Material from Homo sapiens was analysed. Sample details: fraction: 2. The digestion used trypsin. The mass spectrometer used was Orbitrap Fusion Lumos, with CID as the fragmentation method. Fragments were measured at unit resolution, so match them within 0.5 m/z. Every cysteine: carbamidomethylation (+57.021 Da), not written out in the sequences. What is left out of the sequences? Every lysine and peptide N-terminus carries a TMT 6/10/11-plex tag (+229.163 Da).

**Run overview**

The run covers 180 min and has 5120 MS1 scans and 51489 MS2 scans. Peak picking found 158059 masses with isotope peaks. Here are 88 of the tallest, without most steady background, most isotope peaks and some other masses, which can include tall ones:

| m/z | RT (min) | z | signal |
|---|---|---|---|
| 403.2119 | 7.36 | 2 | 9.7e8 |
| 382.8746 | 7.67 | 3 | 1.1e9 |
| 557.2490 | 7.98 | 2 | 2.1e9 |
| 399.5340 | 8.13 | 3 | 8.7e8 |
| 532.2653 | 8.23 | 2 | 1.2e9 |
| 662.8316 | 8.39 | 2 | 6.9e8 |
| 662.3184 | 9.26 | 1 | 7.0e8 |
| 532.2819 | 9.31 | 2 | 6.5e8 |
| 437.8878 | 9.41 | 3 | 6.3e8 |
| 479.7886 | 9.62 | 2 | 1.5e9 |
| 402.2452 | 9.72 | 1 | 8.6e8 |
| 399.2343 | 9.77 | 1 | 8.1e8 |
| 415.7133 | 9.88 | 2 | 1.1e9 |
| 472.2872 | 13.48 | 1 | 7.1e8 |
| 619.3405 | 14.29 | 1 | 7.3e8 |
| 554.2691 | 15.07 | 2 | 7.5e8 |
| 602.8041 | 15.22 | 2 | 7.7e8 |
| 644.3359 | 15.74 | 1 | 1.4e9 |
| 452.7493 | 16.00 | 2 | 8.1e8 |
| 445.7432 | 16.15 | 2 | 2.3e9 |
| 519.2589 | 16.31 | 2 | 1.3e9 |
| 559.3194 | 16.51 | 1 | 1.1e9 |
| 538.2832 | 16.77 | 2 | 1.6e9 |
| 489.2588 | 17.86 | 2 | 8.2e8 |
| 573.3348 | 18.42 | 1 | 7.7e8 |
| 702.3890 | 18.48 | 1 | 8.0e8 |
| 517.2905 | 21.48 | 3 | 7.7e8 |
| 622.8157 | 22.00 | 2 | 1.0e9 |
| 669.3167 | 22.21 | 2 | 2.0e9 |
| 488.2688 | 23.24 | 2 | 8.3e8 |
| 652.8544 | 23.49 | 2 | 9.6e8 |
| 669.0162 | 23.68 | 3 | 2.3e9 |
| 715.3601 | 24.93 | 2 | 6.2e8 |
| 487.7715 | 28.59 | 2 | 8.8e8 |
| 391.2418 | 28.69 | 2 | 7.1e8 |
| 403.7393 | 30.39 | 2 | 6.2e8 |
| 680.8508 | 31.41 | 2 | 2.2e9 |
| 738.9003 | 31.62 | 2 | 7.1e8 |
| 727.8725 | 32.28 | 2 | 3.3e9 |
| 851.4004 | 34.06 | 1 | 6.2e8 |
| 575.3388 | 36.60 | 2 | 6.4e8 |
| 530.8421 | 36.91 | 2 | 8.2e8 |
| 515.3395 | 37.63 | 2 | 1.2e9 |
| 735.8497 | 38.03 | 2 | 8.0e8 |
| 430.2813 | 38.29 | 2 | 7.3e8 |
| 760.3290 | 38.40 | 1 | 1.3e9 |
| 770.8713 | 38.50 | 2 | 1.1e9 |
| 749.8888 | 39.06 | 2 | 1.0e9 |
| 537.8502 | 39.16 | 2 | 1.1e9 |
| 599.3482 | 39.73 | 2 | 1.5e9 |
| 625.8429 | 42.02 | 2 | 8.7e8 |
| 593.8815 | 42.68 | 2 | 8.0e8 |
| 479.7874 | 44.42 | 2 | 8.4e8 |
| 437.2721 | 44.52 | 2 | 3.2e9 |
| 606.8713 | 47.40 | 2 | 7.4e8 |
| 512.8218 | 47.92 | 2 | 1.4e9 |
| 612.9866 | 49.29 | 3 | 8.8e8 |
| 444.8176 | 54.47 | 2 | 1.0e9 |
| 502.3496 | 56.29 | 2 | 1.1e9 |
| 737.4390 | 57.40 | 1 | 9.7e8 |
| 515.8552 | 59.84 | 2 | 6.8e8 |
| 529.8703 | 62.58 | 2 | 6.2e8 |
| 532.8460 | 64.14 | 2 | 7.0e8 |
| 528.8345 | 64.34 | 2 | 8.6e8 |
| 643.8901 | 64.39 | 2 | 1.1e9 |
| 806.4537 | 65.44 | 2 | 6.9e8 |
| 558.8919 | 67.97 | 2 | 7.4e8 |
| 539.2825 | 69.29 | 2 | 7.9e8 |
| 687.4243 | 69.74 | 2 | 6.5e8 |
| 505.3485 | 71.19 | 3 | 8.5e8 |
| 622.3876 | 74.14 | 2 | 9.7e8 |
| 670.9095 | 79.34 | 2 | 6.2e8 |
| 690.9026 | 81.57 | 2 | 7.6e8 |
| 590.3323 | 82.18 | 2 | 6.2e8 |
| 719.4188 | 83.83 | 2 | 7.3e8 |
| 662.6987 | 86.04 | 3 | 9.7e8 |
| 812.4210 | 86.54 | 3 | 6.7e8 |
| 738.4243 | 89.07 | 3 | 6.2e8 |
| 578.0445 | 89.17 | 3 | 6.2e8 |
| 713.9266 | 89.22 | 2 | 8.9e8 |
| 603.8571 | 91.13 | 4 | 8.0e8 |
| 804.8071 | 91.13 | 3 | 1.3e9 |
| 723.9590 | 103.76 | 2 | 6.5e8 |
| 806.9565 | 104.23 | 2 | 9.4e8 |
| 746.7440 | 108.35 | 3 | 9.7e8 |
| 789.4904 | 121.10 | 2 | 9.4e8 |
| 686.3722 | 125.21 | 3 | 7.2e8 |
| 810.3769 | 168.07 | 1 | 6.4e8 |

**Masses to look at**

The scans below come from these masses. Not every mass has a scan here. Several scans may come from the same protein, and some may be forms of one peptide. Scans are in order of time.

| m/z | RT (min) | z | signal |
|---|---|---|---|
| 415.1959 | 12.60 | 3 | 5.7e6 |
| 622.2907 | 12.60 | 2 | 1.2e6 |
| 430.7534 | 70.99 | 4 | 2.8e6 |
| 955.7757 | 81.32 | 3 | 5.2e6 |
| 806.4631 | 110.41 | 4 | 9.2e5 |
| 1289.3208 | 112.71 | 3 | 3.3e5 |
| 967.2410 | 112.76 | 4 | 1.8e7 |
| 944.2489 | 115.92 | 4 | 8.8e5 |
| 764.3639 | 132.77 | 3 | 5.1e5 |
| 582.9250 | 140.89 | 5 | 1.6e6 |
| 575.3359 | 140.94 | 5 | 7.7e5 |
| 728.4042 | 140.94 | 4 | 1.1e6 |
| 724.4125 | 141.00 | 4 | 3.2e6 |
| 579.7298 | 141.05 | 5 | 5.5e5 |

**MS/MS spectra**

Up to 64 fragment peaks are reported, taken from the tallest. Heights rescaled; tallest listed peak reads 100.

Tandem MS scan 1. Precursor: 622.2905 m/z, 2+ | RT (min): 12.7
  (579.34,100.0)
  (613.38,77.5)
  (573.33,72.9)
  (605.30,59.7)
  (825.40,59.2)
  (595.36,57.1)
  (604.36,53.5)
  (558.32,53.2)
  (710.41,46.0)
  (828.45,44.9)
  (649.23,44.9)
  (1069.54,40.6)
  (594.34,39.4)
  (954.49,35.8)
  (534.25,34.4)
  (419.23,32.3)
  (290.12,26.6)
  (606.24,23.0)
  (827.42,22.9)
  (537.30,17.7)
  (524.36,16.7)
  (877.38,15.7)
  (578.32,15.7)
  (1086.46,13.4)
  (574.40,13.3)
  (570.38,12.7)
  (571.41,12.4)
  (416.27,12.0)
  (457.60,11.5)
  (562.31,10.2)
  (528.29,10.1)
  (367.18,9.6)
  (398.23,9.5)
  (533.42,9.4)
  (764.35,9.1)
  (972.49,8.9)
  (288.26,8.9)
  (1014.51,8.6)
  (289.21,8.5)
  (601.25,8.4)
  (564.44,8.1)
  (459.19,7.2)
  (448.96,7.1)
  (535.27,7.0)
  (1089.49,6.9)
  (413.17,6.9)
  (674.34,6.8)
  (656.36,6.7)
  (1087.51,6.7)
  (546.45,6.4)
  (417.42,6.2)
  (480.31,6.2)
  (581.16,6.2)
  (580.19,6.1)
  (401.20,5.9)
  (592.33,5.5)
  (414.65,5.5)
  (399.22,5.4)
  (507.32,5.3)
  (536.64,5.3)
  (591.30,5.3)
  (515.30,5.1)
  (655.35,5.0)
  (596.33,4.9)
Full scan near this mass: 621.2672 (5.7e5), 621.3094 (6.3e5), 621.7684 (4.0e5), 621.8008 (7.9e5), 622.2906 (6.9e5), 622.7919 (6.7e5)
ID: HLDDDEDR, 99%
Protein: Protein CASC3 (CASC3, O15234)
Fragment matches:
290.12,y2
419.23,y3
534.25,y4
649.23,y5
764.35,y6
877.38,y7
367.18,b1
480.31,b2
595.36,b3
710.41,b4
825.40,b5
954.49,b6
1069.54,b7
401.20,y3-H2O
578.32,b3-NH3
613.38,parent-H2O 2+
535.27,y4 iso1
596.33,b3 iso1

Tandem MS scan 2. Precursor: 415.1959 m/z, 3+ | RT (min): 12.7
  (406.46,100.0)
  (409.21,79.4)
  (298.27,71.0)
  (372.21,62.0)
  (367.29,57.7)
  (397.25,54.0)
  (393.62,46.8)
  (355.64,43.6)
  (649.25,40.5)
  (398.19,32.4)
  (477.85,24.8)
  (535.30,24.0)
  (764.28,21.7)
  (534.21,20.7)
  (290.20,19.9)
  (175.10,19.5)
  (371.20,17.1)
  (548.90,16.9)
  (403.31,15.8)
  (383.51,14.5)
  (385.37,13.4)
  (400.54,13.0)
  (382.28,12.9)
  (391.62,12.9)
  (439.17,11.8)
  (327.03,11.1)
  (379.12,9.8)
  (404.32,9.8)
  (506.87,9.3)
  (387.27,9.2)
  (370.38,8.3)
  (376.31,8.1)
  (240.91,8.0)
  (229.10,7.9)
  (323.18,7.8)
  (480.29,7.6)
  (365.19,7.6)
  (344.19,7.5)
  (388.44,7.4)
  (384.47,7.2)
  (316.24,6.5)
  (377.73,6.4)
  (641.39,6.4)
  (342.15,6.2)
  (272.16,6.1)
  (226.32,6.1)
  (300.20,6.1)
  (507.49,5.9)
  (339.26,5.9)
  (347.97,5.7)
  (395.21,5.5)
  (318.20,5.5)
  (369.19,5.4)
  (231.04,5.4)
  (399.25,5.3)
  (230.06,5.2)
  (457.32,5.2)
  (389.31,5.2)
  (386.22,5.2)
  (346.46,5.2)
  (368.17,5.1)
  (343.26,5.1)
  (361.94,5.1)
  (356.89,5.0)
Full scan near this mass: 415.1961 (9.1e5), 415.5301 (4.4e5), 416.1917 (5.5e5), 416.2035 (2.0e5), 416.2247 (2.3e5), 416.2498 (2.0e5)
Same neutral mass as scan 1, at another charge and at about the same time. Shared peaks include that scan's b1, b2, y2, y4, y5 and y6.
ID: HLDDDEDR, 99%
Protein: Protein CASC3 (CASC3, O15234)
Fragment matches:
175.10,y1
290.20,y2
534.21,y4
649.25,y5
764.28,y6
439.17,y7 2+
367.29,b1
480.29,b2
298.27,b3 2+
355.64,b4 2+
477.85,b6 2+
535.30,b7 2+
272.16,y2-H2O
339.26,a1
409.21,parent-H2O 3+
368.17,b1 iso1

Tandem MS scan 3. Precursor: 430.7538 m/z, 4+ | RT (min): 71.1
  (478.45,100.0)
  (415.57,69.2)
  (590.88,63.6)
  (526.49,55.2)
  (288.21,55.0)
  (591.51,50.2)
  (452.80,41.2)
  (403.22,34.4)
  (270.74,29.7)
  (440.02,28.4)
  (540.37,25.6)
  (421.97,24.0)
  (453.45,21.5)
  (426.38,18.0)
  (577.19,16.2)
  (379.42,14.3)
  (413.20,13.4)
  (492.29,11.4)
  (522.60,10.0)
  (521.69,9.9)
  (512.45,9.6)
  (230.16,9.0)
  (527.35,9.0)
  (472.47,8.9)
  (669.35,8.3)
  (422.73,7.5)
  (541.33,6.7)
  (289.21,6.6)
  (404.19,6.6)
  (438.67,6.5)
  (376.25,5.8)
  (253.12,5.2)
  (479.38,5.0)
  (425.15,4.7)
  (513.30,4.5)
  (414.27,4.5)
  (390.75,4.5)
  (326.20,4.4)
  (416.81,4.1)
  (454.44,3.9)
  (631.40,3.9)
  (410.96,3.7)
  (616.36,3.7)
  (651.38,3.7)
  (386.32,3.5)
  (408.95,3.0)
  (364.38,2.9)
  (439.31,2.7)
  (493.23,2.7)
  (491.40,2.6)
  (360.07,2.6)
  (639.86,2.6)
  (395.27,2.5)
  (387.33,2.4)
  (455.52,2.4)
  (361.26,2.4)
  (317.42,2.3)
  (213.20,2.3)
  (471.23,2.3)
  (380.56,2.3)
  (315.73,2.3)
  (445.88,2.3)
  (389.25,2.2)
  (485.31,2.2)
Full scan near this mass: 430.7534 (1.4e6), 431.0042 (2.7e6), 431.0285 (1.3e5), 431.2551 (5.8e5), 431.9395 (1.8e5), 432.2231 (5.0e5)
ID: KGLFFEHDLR, 99%
Protein: Protein CASC3 (CASC3, O15234)
Fragment matches:
288.21,y2
403.22,y3
540.37,y4
270.74,y4 2+
669.35,y5
379.42,b3 2+
452.80,b4 2+
526.49,b5 2+
590.88,b6 2+
478.45,b8 3+
426.38,parent-H2O 4+
404.19,y3 iso1
541.33,y4 iso1

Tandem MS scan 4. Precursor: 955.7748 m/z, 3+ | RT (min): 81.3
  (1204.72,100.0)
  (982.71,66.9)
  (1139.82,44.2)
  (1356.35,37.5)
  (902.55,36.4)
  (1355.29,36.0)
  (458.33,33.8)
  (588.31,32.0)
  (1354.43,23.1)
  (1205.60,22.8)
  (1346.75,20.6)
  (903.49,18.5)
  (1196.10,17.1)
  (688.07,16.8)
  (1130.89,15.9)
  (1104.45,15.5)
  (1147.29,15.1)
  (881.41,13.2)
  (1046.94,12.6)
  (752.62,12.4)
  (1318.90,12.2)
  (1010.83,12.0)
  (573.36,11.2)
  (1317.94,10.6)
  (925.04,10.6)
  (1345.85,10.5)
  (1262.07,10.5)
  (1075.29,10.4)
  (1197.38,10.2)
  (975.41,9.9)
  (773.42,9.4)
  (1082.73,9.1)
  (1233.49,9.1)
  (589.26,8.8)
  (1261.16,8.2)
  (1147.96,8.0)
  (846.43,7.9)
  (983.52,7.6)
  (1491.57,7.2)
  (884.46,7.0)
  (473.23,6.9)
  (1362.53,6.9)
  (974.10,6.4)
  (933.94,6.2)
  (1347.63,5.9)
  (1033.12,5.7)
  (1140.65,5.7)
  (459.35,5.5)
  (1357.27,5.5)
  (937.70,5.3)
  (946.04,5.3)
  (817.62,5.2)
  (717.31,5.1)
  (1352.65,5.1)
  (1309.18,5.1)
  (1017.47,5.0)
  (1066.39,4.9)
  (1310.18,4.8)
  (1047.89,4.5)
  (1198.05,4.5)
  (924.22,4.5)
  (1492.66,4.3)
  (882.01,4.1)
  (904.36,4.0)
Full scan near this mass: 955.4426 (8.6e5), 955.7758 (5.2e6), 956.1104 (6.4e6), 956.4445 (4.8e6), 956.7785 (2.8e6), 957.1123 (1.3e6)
ID: NEDEEEEEEEKDEAEDLLGR, 99%
Protein: FACT complex subunit SPT16 (SUPT16H, Q9Y5B9)
Fragment matches:
458.33,y4
573.36,y5
773.42,y7
902.55,y8
1017.47,y9
688.07,y10 2+
752.62,y11 2+
881.41,y13 2+
946.04,y14 2+
1010.83,y15 2+
1075.29,y16 2+
1139.82,y17 2+
1197.38,y18 2+
473.23,b2
588.31,b3
717.31,b4
846.43,b5
975.41,b6
1104.45,b7
1233.49,b8
1362.53,b9
1491.57,b10
925.04,b11 2+
982.71,b12 2+
1046.94,b13 2+
1082.73,b14 2+
1147.29,b15 2+
1204.72,b16 2+
1261.16,b17 2+
1317.94,b18 2+
884.46,y8-H2O
459.35,y4 iso1
589.26,b3 iso1
903.49,y8 iso1
1492.66,b10 iso1

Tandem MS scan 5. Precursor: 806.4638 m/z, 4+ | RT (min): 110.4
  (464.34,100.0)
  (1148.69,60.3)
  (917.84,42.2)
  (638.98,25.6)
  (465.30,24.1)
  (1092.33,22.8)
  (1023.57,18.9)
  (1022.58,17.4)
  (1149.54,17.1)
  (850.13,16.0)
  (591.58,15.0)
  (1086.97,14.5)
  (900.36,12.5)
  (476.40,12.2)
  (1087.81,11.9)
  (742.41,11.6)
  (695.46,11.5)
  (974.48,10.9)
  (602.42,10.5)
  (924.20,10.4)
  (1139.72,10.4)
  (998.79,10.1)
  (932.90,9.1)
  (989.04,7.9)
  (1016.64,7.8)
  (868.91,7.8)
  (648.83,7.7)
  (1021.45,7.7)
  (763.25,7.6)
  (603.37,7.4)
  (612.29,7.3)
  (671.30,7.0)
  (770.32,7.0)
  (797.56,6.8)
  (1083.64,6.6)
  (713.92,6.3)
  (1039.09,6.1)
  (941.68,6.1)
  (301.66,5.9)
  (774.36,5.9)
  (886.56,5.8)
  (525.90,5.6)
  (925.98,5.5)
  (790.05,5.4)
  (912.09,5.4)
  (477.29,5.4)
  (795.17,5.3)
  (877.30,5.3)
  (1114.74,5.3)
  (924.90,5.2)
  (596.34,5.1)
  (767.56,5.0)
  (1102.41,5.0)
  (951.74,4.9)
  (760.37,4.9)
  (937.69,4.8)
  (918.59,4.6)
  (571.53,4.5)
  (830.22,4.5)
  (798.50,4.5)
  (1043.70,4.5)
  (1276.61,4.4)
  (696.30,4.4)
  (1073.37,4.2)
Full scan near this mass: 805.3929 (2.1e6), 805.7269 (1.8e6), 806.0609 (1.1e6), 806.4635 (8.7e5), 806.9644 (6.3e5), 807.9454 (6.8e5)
ID: GHRIEEVPELPLVVEDKVEGYK, 90%
Protein: Large ribosomal subunit protein uL4 (RPL4, P36578)
Fragment matches:
596.34,y3
591.58,y6 2+
917.84,y12 2+
974.48,y13 2+
1086.97,y15 2+
476.40,b6 2+
525.90,b7 2+
1276.61,b9
638.98,b9 2+
695.46,b10 2+
850.13,b13 2+
1022.58,a7

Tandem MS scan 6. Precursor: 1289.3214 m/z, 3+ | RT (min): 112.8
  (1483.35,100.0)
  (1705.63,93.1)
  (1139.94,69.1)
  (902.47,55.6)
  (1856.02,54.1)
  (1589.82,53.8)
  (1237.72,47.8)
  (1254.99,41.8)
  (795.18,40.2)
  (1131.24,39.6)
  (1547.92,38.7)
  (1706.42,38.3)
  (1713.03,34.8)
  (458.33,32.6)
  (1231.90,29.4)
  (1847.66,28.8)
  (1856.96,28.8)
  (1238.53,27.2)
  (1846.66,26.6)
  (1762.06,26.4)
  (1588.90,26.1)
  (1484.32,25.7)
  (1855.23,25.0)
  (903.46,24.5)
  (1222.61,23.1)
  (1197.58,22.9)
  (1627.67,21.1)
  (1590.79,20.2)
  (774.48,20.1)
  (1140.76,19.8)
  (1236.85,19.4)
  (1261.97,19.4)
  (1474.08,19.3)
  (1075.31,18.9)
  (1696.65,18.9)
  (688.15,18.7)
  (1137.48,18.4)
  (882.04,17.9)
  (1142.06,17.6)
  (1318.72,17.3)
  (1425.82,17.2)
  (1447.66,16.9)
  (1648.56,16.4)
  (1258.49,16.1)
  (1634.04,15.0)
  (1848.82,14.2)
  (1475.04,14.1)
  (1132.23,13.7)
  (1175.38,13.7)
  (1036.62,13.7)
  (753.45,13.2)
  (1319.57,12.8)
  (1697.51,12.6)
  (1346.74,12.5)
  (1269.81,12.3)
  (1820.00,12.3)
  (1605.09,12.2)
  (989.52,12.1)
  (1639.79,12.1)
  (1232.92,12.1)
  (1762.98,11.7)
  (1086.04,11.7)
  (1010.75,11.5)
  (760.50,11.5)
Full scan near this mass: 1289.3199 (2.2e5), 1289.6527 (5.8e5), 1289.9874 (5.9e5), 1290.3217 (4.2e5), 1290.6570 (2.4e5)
Against scan 4, the neutral mass is about 1000.64 Da heavier. Shared peaks include scan 4's y4, y8, y10 2+, y15 2+, y16 2+ and y17 2+. Moved by the same mass: that scan's b3 to 1588.90 (b10 here).
ID: NVGIFLKNEDEEEEEEEKDEAEDLLGR, 90%
Protein: FACT complex subunit SPT16 (SUPT16H, Q9Y5B9)
Fragment matches:
458.33,y4
902.47,y8
688.15,y10 2+
1010.75,y15 2+
1075.31,y16 2+
1139.94,y17 2+
1261.97,y19 2+
1318.72,y20 2+
1627.67,y23 2+
1142.06,y25 3+
1762.06,y26 2+
760.50,b5
1588.90,b10
795.18,b10 2+
1846.66,b26 2+
1237.72,b17-H2O 2+
903.46,y8 iso1

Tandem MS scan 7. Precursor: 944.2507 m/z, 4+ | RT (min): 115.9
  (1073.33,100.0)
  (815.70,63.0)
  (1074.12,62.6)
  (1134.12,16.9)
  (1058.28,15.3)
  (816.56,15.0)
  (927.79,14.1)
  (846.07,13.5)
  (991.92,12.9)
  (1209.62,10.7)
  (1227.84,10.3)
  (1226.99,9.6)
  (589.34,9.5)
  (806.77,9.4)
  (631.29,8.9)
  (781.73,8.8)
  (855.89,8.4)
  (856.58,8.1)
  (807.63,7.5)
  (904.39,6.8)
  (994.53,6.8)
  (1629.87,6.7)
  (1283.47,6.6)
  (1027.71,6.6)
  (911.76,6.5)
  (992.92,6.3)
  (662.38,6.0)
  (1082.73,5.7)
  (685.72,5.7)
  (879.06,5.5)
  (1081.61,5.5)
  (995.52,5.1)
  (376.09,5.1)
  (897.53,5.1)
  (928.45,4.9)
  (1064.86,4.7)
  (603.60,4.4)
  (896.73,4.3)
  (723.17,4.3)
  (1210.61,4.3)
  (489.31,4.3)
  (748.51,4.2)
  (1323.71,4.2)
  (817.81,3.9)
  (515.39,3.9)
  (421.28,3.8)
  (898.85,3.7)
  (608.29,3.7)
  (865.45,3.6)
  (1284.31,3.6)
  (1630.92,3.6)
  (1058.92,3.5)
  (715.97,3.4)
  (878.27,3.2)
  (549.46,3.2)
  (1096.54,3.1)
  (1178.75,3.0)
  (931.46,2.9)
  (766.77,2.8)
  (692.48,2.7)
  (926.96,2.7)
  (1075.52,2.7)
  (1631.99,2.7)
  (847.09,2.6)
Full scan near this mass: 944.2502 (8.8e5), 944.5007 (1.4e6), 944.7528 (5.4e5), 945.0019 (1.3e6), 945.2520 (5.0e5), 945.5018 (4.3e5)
ID: KYLAGADPSTVEMCYPPIIQSGGNYNLK, 99%
Protein: FACT complex subunit SPT16 (SUPT16H, Q9Y5B9)
Fragment matches:
489.31,y2
994.53,y7
1081.61,y8
1209.62,y9
1629.87,y13
815.70,y13 2+
589.34,b7 2+
781.73,b11 2+
846.07,b12 2+
991.92,b14 2+
1073.33,b15 2+
1226.99,b18 2+
748.51,y4-H2O
995.52,y7 iso1
1210.61,y9 iso1
1630.92,y13 iso1

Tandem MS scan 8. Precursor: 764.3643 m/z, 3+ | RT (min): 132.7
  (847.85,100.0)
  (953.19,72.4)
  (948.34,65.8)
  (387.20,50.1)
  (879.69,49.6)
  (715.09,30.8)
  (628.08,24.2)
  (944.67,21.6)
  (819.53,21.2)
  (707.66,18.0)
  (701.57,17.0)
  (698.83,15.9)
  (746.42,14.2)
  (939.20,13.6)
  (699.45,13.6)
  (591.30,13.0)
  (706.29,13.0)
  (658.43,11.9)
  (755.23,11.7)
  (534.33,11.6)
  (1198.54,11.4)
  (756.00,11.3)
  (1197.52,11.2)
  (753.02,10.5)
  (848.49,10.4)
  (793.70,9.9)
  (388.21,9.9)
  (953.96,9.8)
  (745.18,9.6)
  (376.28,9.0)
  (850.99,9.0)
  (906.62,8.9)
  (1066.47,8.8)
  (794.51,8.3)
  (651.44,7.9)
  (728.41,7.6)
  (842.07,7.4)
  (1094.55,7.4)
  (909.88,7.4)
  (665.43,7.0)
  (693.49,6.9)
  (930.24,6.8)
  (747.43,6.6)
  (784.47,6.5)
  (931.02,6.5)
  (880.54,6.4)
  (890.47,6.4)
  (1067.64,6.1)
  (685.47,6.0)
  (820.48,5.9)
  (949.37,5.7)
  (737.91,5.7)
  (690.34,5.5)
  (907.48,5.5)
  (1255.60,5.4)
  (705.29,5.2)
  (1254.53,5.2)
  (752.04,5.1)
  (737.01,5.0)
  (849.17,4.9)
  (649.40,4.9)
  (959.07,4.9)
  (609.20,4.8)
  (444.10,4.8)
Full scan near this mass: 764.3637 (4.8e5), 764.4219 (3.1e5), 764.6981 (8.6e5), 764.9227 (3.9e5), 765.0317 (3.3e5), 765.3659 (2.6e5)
ID: TIFDLSCMGFQGNGFPDR, 99%
Protein: CDK5 regulatory subunit-associated protein 2 (CDK5RAP2, Q96SN8)
Fragment matches:
387.20,y3
534.33,y4
705.29,y6
890.47,y8
1094.55,y10
693.49,y12 2+
737.01,y13 2+
706.29,b4
819.53,b5
906.62,b6
1066.47,b7
1197.52,b8
1254.53,b9
628.08,b9 2+
701.57,b10 2+
879.69,b14 2+
953.19,b15 2+
591.30,y5 or b3
793.70,y14 2+ or b12 2+
850.99,y15 2+ or b13 2+
388.21,y3 iso1
820.48,b5 iso1
907.48,b6 iso1
1067.64,b7 iso1

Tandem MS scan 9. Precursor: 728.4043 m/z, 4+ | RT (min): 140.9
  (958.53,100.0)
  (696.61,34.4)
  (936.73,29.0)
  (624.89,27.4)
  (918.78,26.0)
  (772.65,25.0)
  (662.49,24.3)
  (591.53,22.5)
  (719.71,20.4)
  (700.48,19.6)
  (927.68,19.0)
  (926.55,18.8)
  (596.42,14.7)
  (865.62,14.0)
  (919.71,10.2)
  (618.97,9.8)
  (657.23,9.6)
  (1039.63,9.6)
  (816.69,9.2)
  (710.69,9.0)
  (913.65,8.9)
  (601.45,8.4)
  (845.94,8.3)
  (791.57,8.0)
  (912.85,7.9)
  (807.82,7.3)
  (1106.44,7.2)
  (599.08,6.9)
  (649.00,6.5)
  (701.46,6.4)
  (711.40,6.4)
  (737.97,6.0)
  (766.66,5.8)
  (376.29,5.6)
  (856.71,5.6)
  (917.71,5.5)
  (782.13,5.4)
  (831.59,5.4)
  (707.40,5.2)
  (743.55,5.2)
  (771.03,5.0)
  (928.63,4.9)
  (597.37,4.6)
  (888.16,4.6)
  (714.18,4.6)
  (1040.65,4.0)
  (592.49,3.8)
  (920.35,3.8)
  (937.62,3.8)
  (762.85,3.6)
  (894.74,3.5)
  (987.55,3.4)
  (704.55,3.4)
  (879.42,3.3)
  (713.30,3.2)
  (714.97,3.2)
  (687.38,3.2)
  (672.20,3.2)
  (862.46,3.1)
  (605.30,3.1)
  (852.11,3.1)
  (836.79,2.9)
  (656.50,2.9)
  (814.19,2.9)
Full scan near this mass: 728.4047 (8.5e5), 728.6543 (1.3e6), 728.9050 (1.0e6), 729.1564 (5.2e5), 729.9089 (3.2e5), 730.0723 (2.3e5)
ID: IEEVPELPLVVEDKVEGYK and a calcium ion in place of two protons (+37.947 Da), position not fixed by the fragments, 90%
Protein: Large ribosomal subunit protein uL4 (RPL4, P36578)
Fragment matches:
376.29,y1
596.42,y3
591.53,y6 2+
782.13,y9 2+
831.59,y10 2+
888.16,y11 2+
936.73,y12 2+
662.49,y13 3+
601.45,b3
700.48,b4
926.55,b6
1039.63,b7
865.62,b13 2+
707.40,y4-H2O
927.68,y12-H2O 2+
597.37,y3 iso1
701.46,b4 iso1
1040.65,b7 iso1

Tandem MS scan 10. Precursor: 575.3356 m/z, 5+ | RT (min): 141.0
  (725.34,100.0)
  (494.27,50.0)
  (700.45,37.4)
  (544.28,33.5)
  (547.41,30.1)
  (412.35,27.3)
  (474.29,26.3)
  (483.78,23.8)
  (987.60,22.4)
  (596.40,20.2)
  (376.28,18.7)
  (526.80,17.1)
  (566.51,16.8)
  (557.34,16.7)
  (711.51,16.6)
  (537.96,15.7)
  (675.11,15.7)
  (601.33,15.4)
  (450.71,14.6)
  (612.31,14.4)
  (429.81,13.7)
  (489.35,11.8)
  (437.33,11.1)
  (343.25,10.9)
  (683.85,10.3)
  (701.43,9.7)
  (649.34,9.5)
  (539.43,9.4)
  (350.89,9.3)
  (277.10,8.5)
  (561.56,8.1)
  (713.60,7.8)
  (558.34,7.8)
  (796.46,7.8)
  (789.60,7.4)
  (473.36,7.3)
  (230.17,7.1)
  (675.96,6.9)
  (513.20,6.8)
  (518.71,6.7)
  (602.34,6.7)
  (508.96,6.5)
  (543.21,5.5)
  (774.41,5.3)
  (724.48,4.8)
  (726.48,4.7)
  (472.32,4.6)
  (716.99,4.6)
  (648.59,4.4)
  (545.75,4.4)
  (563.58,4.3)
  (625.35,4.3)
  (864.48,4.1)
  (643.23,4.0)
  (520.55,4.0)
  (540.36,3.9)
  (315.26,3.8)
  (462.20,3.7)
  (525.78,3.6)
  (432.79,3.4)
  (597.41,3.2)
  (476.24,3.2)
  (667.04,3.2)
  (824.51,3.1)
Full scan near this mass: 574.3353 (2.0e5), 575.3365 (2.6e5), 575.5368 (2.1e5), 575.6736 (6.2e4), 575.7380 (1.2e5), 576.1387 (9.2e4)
Compared with scan 9, this peptide measures about 37.95 Da lighter. Shared peaks include that scan's b3, b4, y1 and y3.
ID: IEEVPELPLVVEDKVEGYK, 99%
Protein: Large ribosomal subunit protein uL4 (RPL4, P36578)
Fragment matches:
376.28,y1
539.43,y2
596.40,y3
725.34,y4
824.51,y5
612.31,y12 3+
343.25,b1
472.32,b2
601.33,b3
700.45,b4
350.89,b4 2+
625.35,b9 2+
675.11,b10 2+
724.48,b11 2+
315.26,a1
540.36,y2 iso1
597.41,y3 iso1
602.34,b3 iso1
701.43,b4 iso1
726.48,y4 iso1

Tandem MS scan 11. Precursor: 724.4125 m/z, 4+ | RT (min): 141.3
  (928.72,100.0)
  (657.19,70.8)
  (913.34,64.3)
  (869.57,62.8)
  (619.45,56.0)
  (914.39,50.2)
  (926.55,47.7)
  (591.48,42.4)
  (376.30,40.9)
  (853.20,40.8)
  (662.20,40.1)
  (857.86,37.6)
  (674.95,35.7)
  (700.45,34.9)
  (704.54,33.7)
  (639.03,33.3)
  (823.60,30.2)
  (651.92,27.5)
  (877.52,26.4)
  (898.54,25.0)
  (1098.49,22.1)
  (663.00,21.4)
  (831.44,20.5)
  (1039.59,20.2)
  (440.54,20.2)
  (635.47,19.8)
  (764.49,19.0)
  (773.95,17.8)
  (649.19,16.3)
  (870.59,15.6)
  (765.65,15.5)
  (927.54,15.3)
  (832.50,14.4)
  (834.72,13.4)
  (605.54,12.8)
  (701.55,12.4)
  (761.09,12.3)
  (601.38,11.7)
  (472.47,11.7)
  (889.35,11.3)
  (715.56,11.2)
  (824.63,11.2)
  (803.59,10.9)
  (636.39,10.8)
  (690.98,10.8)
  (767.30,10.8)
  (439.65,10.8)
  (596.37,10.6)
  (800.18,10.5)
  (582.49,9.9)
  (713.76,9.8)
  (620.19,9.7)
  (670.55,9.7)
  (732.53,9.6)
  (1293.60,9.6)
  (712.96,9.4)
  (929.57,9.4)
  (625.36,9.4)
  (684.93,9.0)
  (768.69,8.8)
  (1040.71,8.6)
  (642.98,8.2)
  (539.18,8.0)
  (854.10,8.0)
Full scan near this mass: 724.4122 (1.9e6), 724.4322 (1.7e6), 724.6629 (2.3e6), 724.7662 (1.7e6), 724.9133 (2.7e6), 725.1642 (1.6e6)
Against scan 10, this peptide measures about 21.98 Da heavier. The peaks in common include that scan's b2, b3, b4, b9 2+, b10 2+, y1, y2 and y3. Shifted by that mass, divided by the ion's charge: scan 10's y12 3+ to 619.45.
ID: IEEVPELPLVVEDKVEGYK with a sodium ion in place of a proton (+21.982 Da) (unlocalised), 90%
Protein: Large ribosomal subunit protein uL4 (RPL4, P36578)
Fragment matches:
376.30,y1
539.18,y2
596.37,y3
591.48,y6 2+
649.19,y7 2+
773.95,y9 2+
823.60,y10 2+
928.72,y12 2+
619.45,y12 3+
657.19,y13 3+
1098.49,y15 2+
472.47,b2
601.38,b3
700.45,b4
926.55,b6
1039.59,b7
625.36,b9 2+
674.95,b10 2+
800.18,b12 2+
857.86,b13 2+
898.54,a6
701.55,b4 iso1
927.54,b6 iso1
1040.71,b7 iso1

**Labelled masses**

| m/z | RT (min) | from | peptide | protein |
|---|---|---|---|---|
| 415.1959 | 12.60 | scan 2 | HLDDDEDR | CASC3 |
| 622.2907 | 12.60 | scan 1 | HLDDDEDR | CASC3 |
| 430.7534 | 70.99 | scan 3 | KGLFFEHDLR | CASC3 |
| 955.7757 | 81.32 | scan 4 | NEDEEEEEEEKDEAEDLLGR | SUPT16H |
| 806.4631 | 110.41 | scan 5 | GHRIEEVPELPLVVEDKVEGYK | RPL4 |
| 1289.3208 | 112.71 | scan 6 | NVGIFLKNEDEEEEEEEKDEAEDLLGR | SUPT16H |
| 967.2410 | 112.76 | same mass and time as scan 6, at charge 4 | NVGIFLKNEDEEEEEEEKDEAEDLLGR | SUPT16H |
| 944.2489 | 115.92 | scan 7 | KYLAGADPSTVEMCYPPIIQSGGNYNLK | SUPT16H |
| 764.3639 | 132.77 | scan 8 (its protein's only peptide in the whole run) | TIFDLSCMGFQGNGFPDR | CDK5RAP2 (rests on one peptide) |
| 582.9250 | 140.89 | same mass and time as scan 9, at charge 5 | IEEVPELPLVVEDKVEGYK + a calcium ion in place of two protons (+37.947 Da) (site open) | RPL4 |
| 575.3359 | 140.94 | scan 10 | IEEVPELPLVVEDKVEGYK | RPL4 |
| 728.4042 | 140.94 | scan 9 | IEEVPELPLVVEDKVEGYK with a calcium ion in place of two protons (+37.947 Da) (unlocalised) | RPL4 |
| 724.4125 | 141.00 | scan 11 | IEEVPELPLVVEDKVEGYK and a sodium ion in place of a proton (+21.982 Da), position not fixed by the fragments | RPL4 |
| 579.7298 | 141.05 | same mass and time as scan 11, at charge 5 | IEEVPELPLVVEDKVEGYK and a sodium ion in place of a proton (+21.982 Da), position not fixed by the fragments | RPL4 |

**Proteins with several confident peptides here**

- Scans 1, 2 and 3: 2 peptides of Protein CASC3 (CASC3, O15234). These scans cover residues 169-176 and 185-194 of its 703 residues.
- Scans 4, 6 and 7: 3 peptides of FACT complex subunit SPT16 (SUPT16H, Q9Y5B9). These scans cover residues 229-256 and 427-453 of its 1047 residues.
- Scans 5, 9, 10 and 11: 2 peptides of Large ribosomal subunit protein uL4 (RPL4, P36578). These scans cover residues 141-162 of its 427 residues.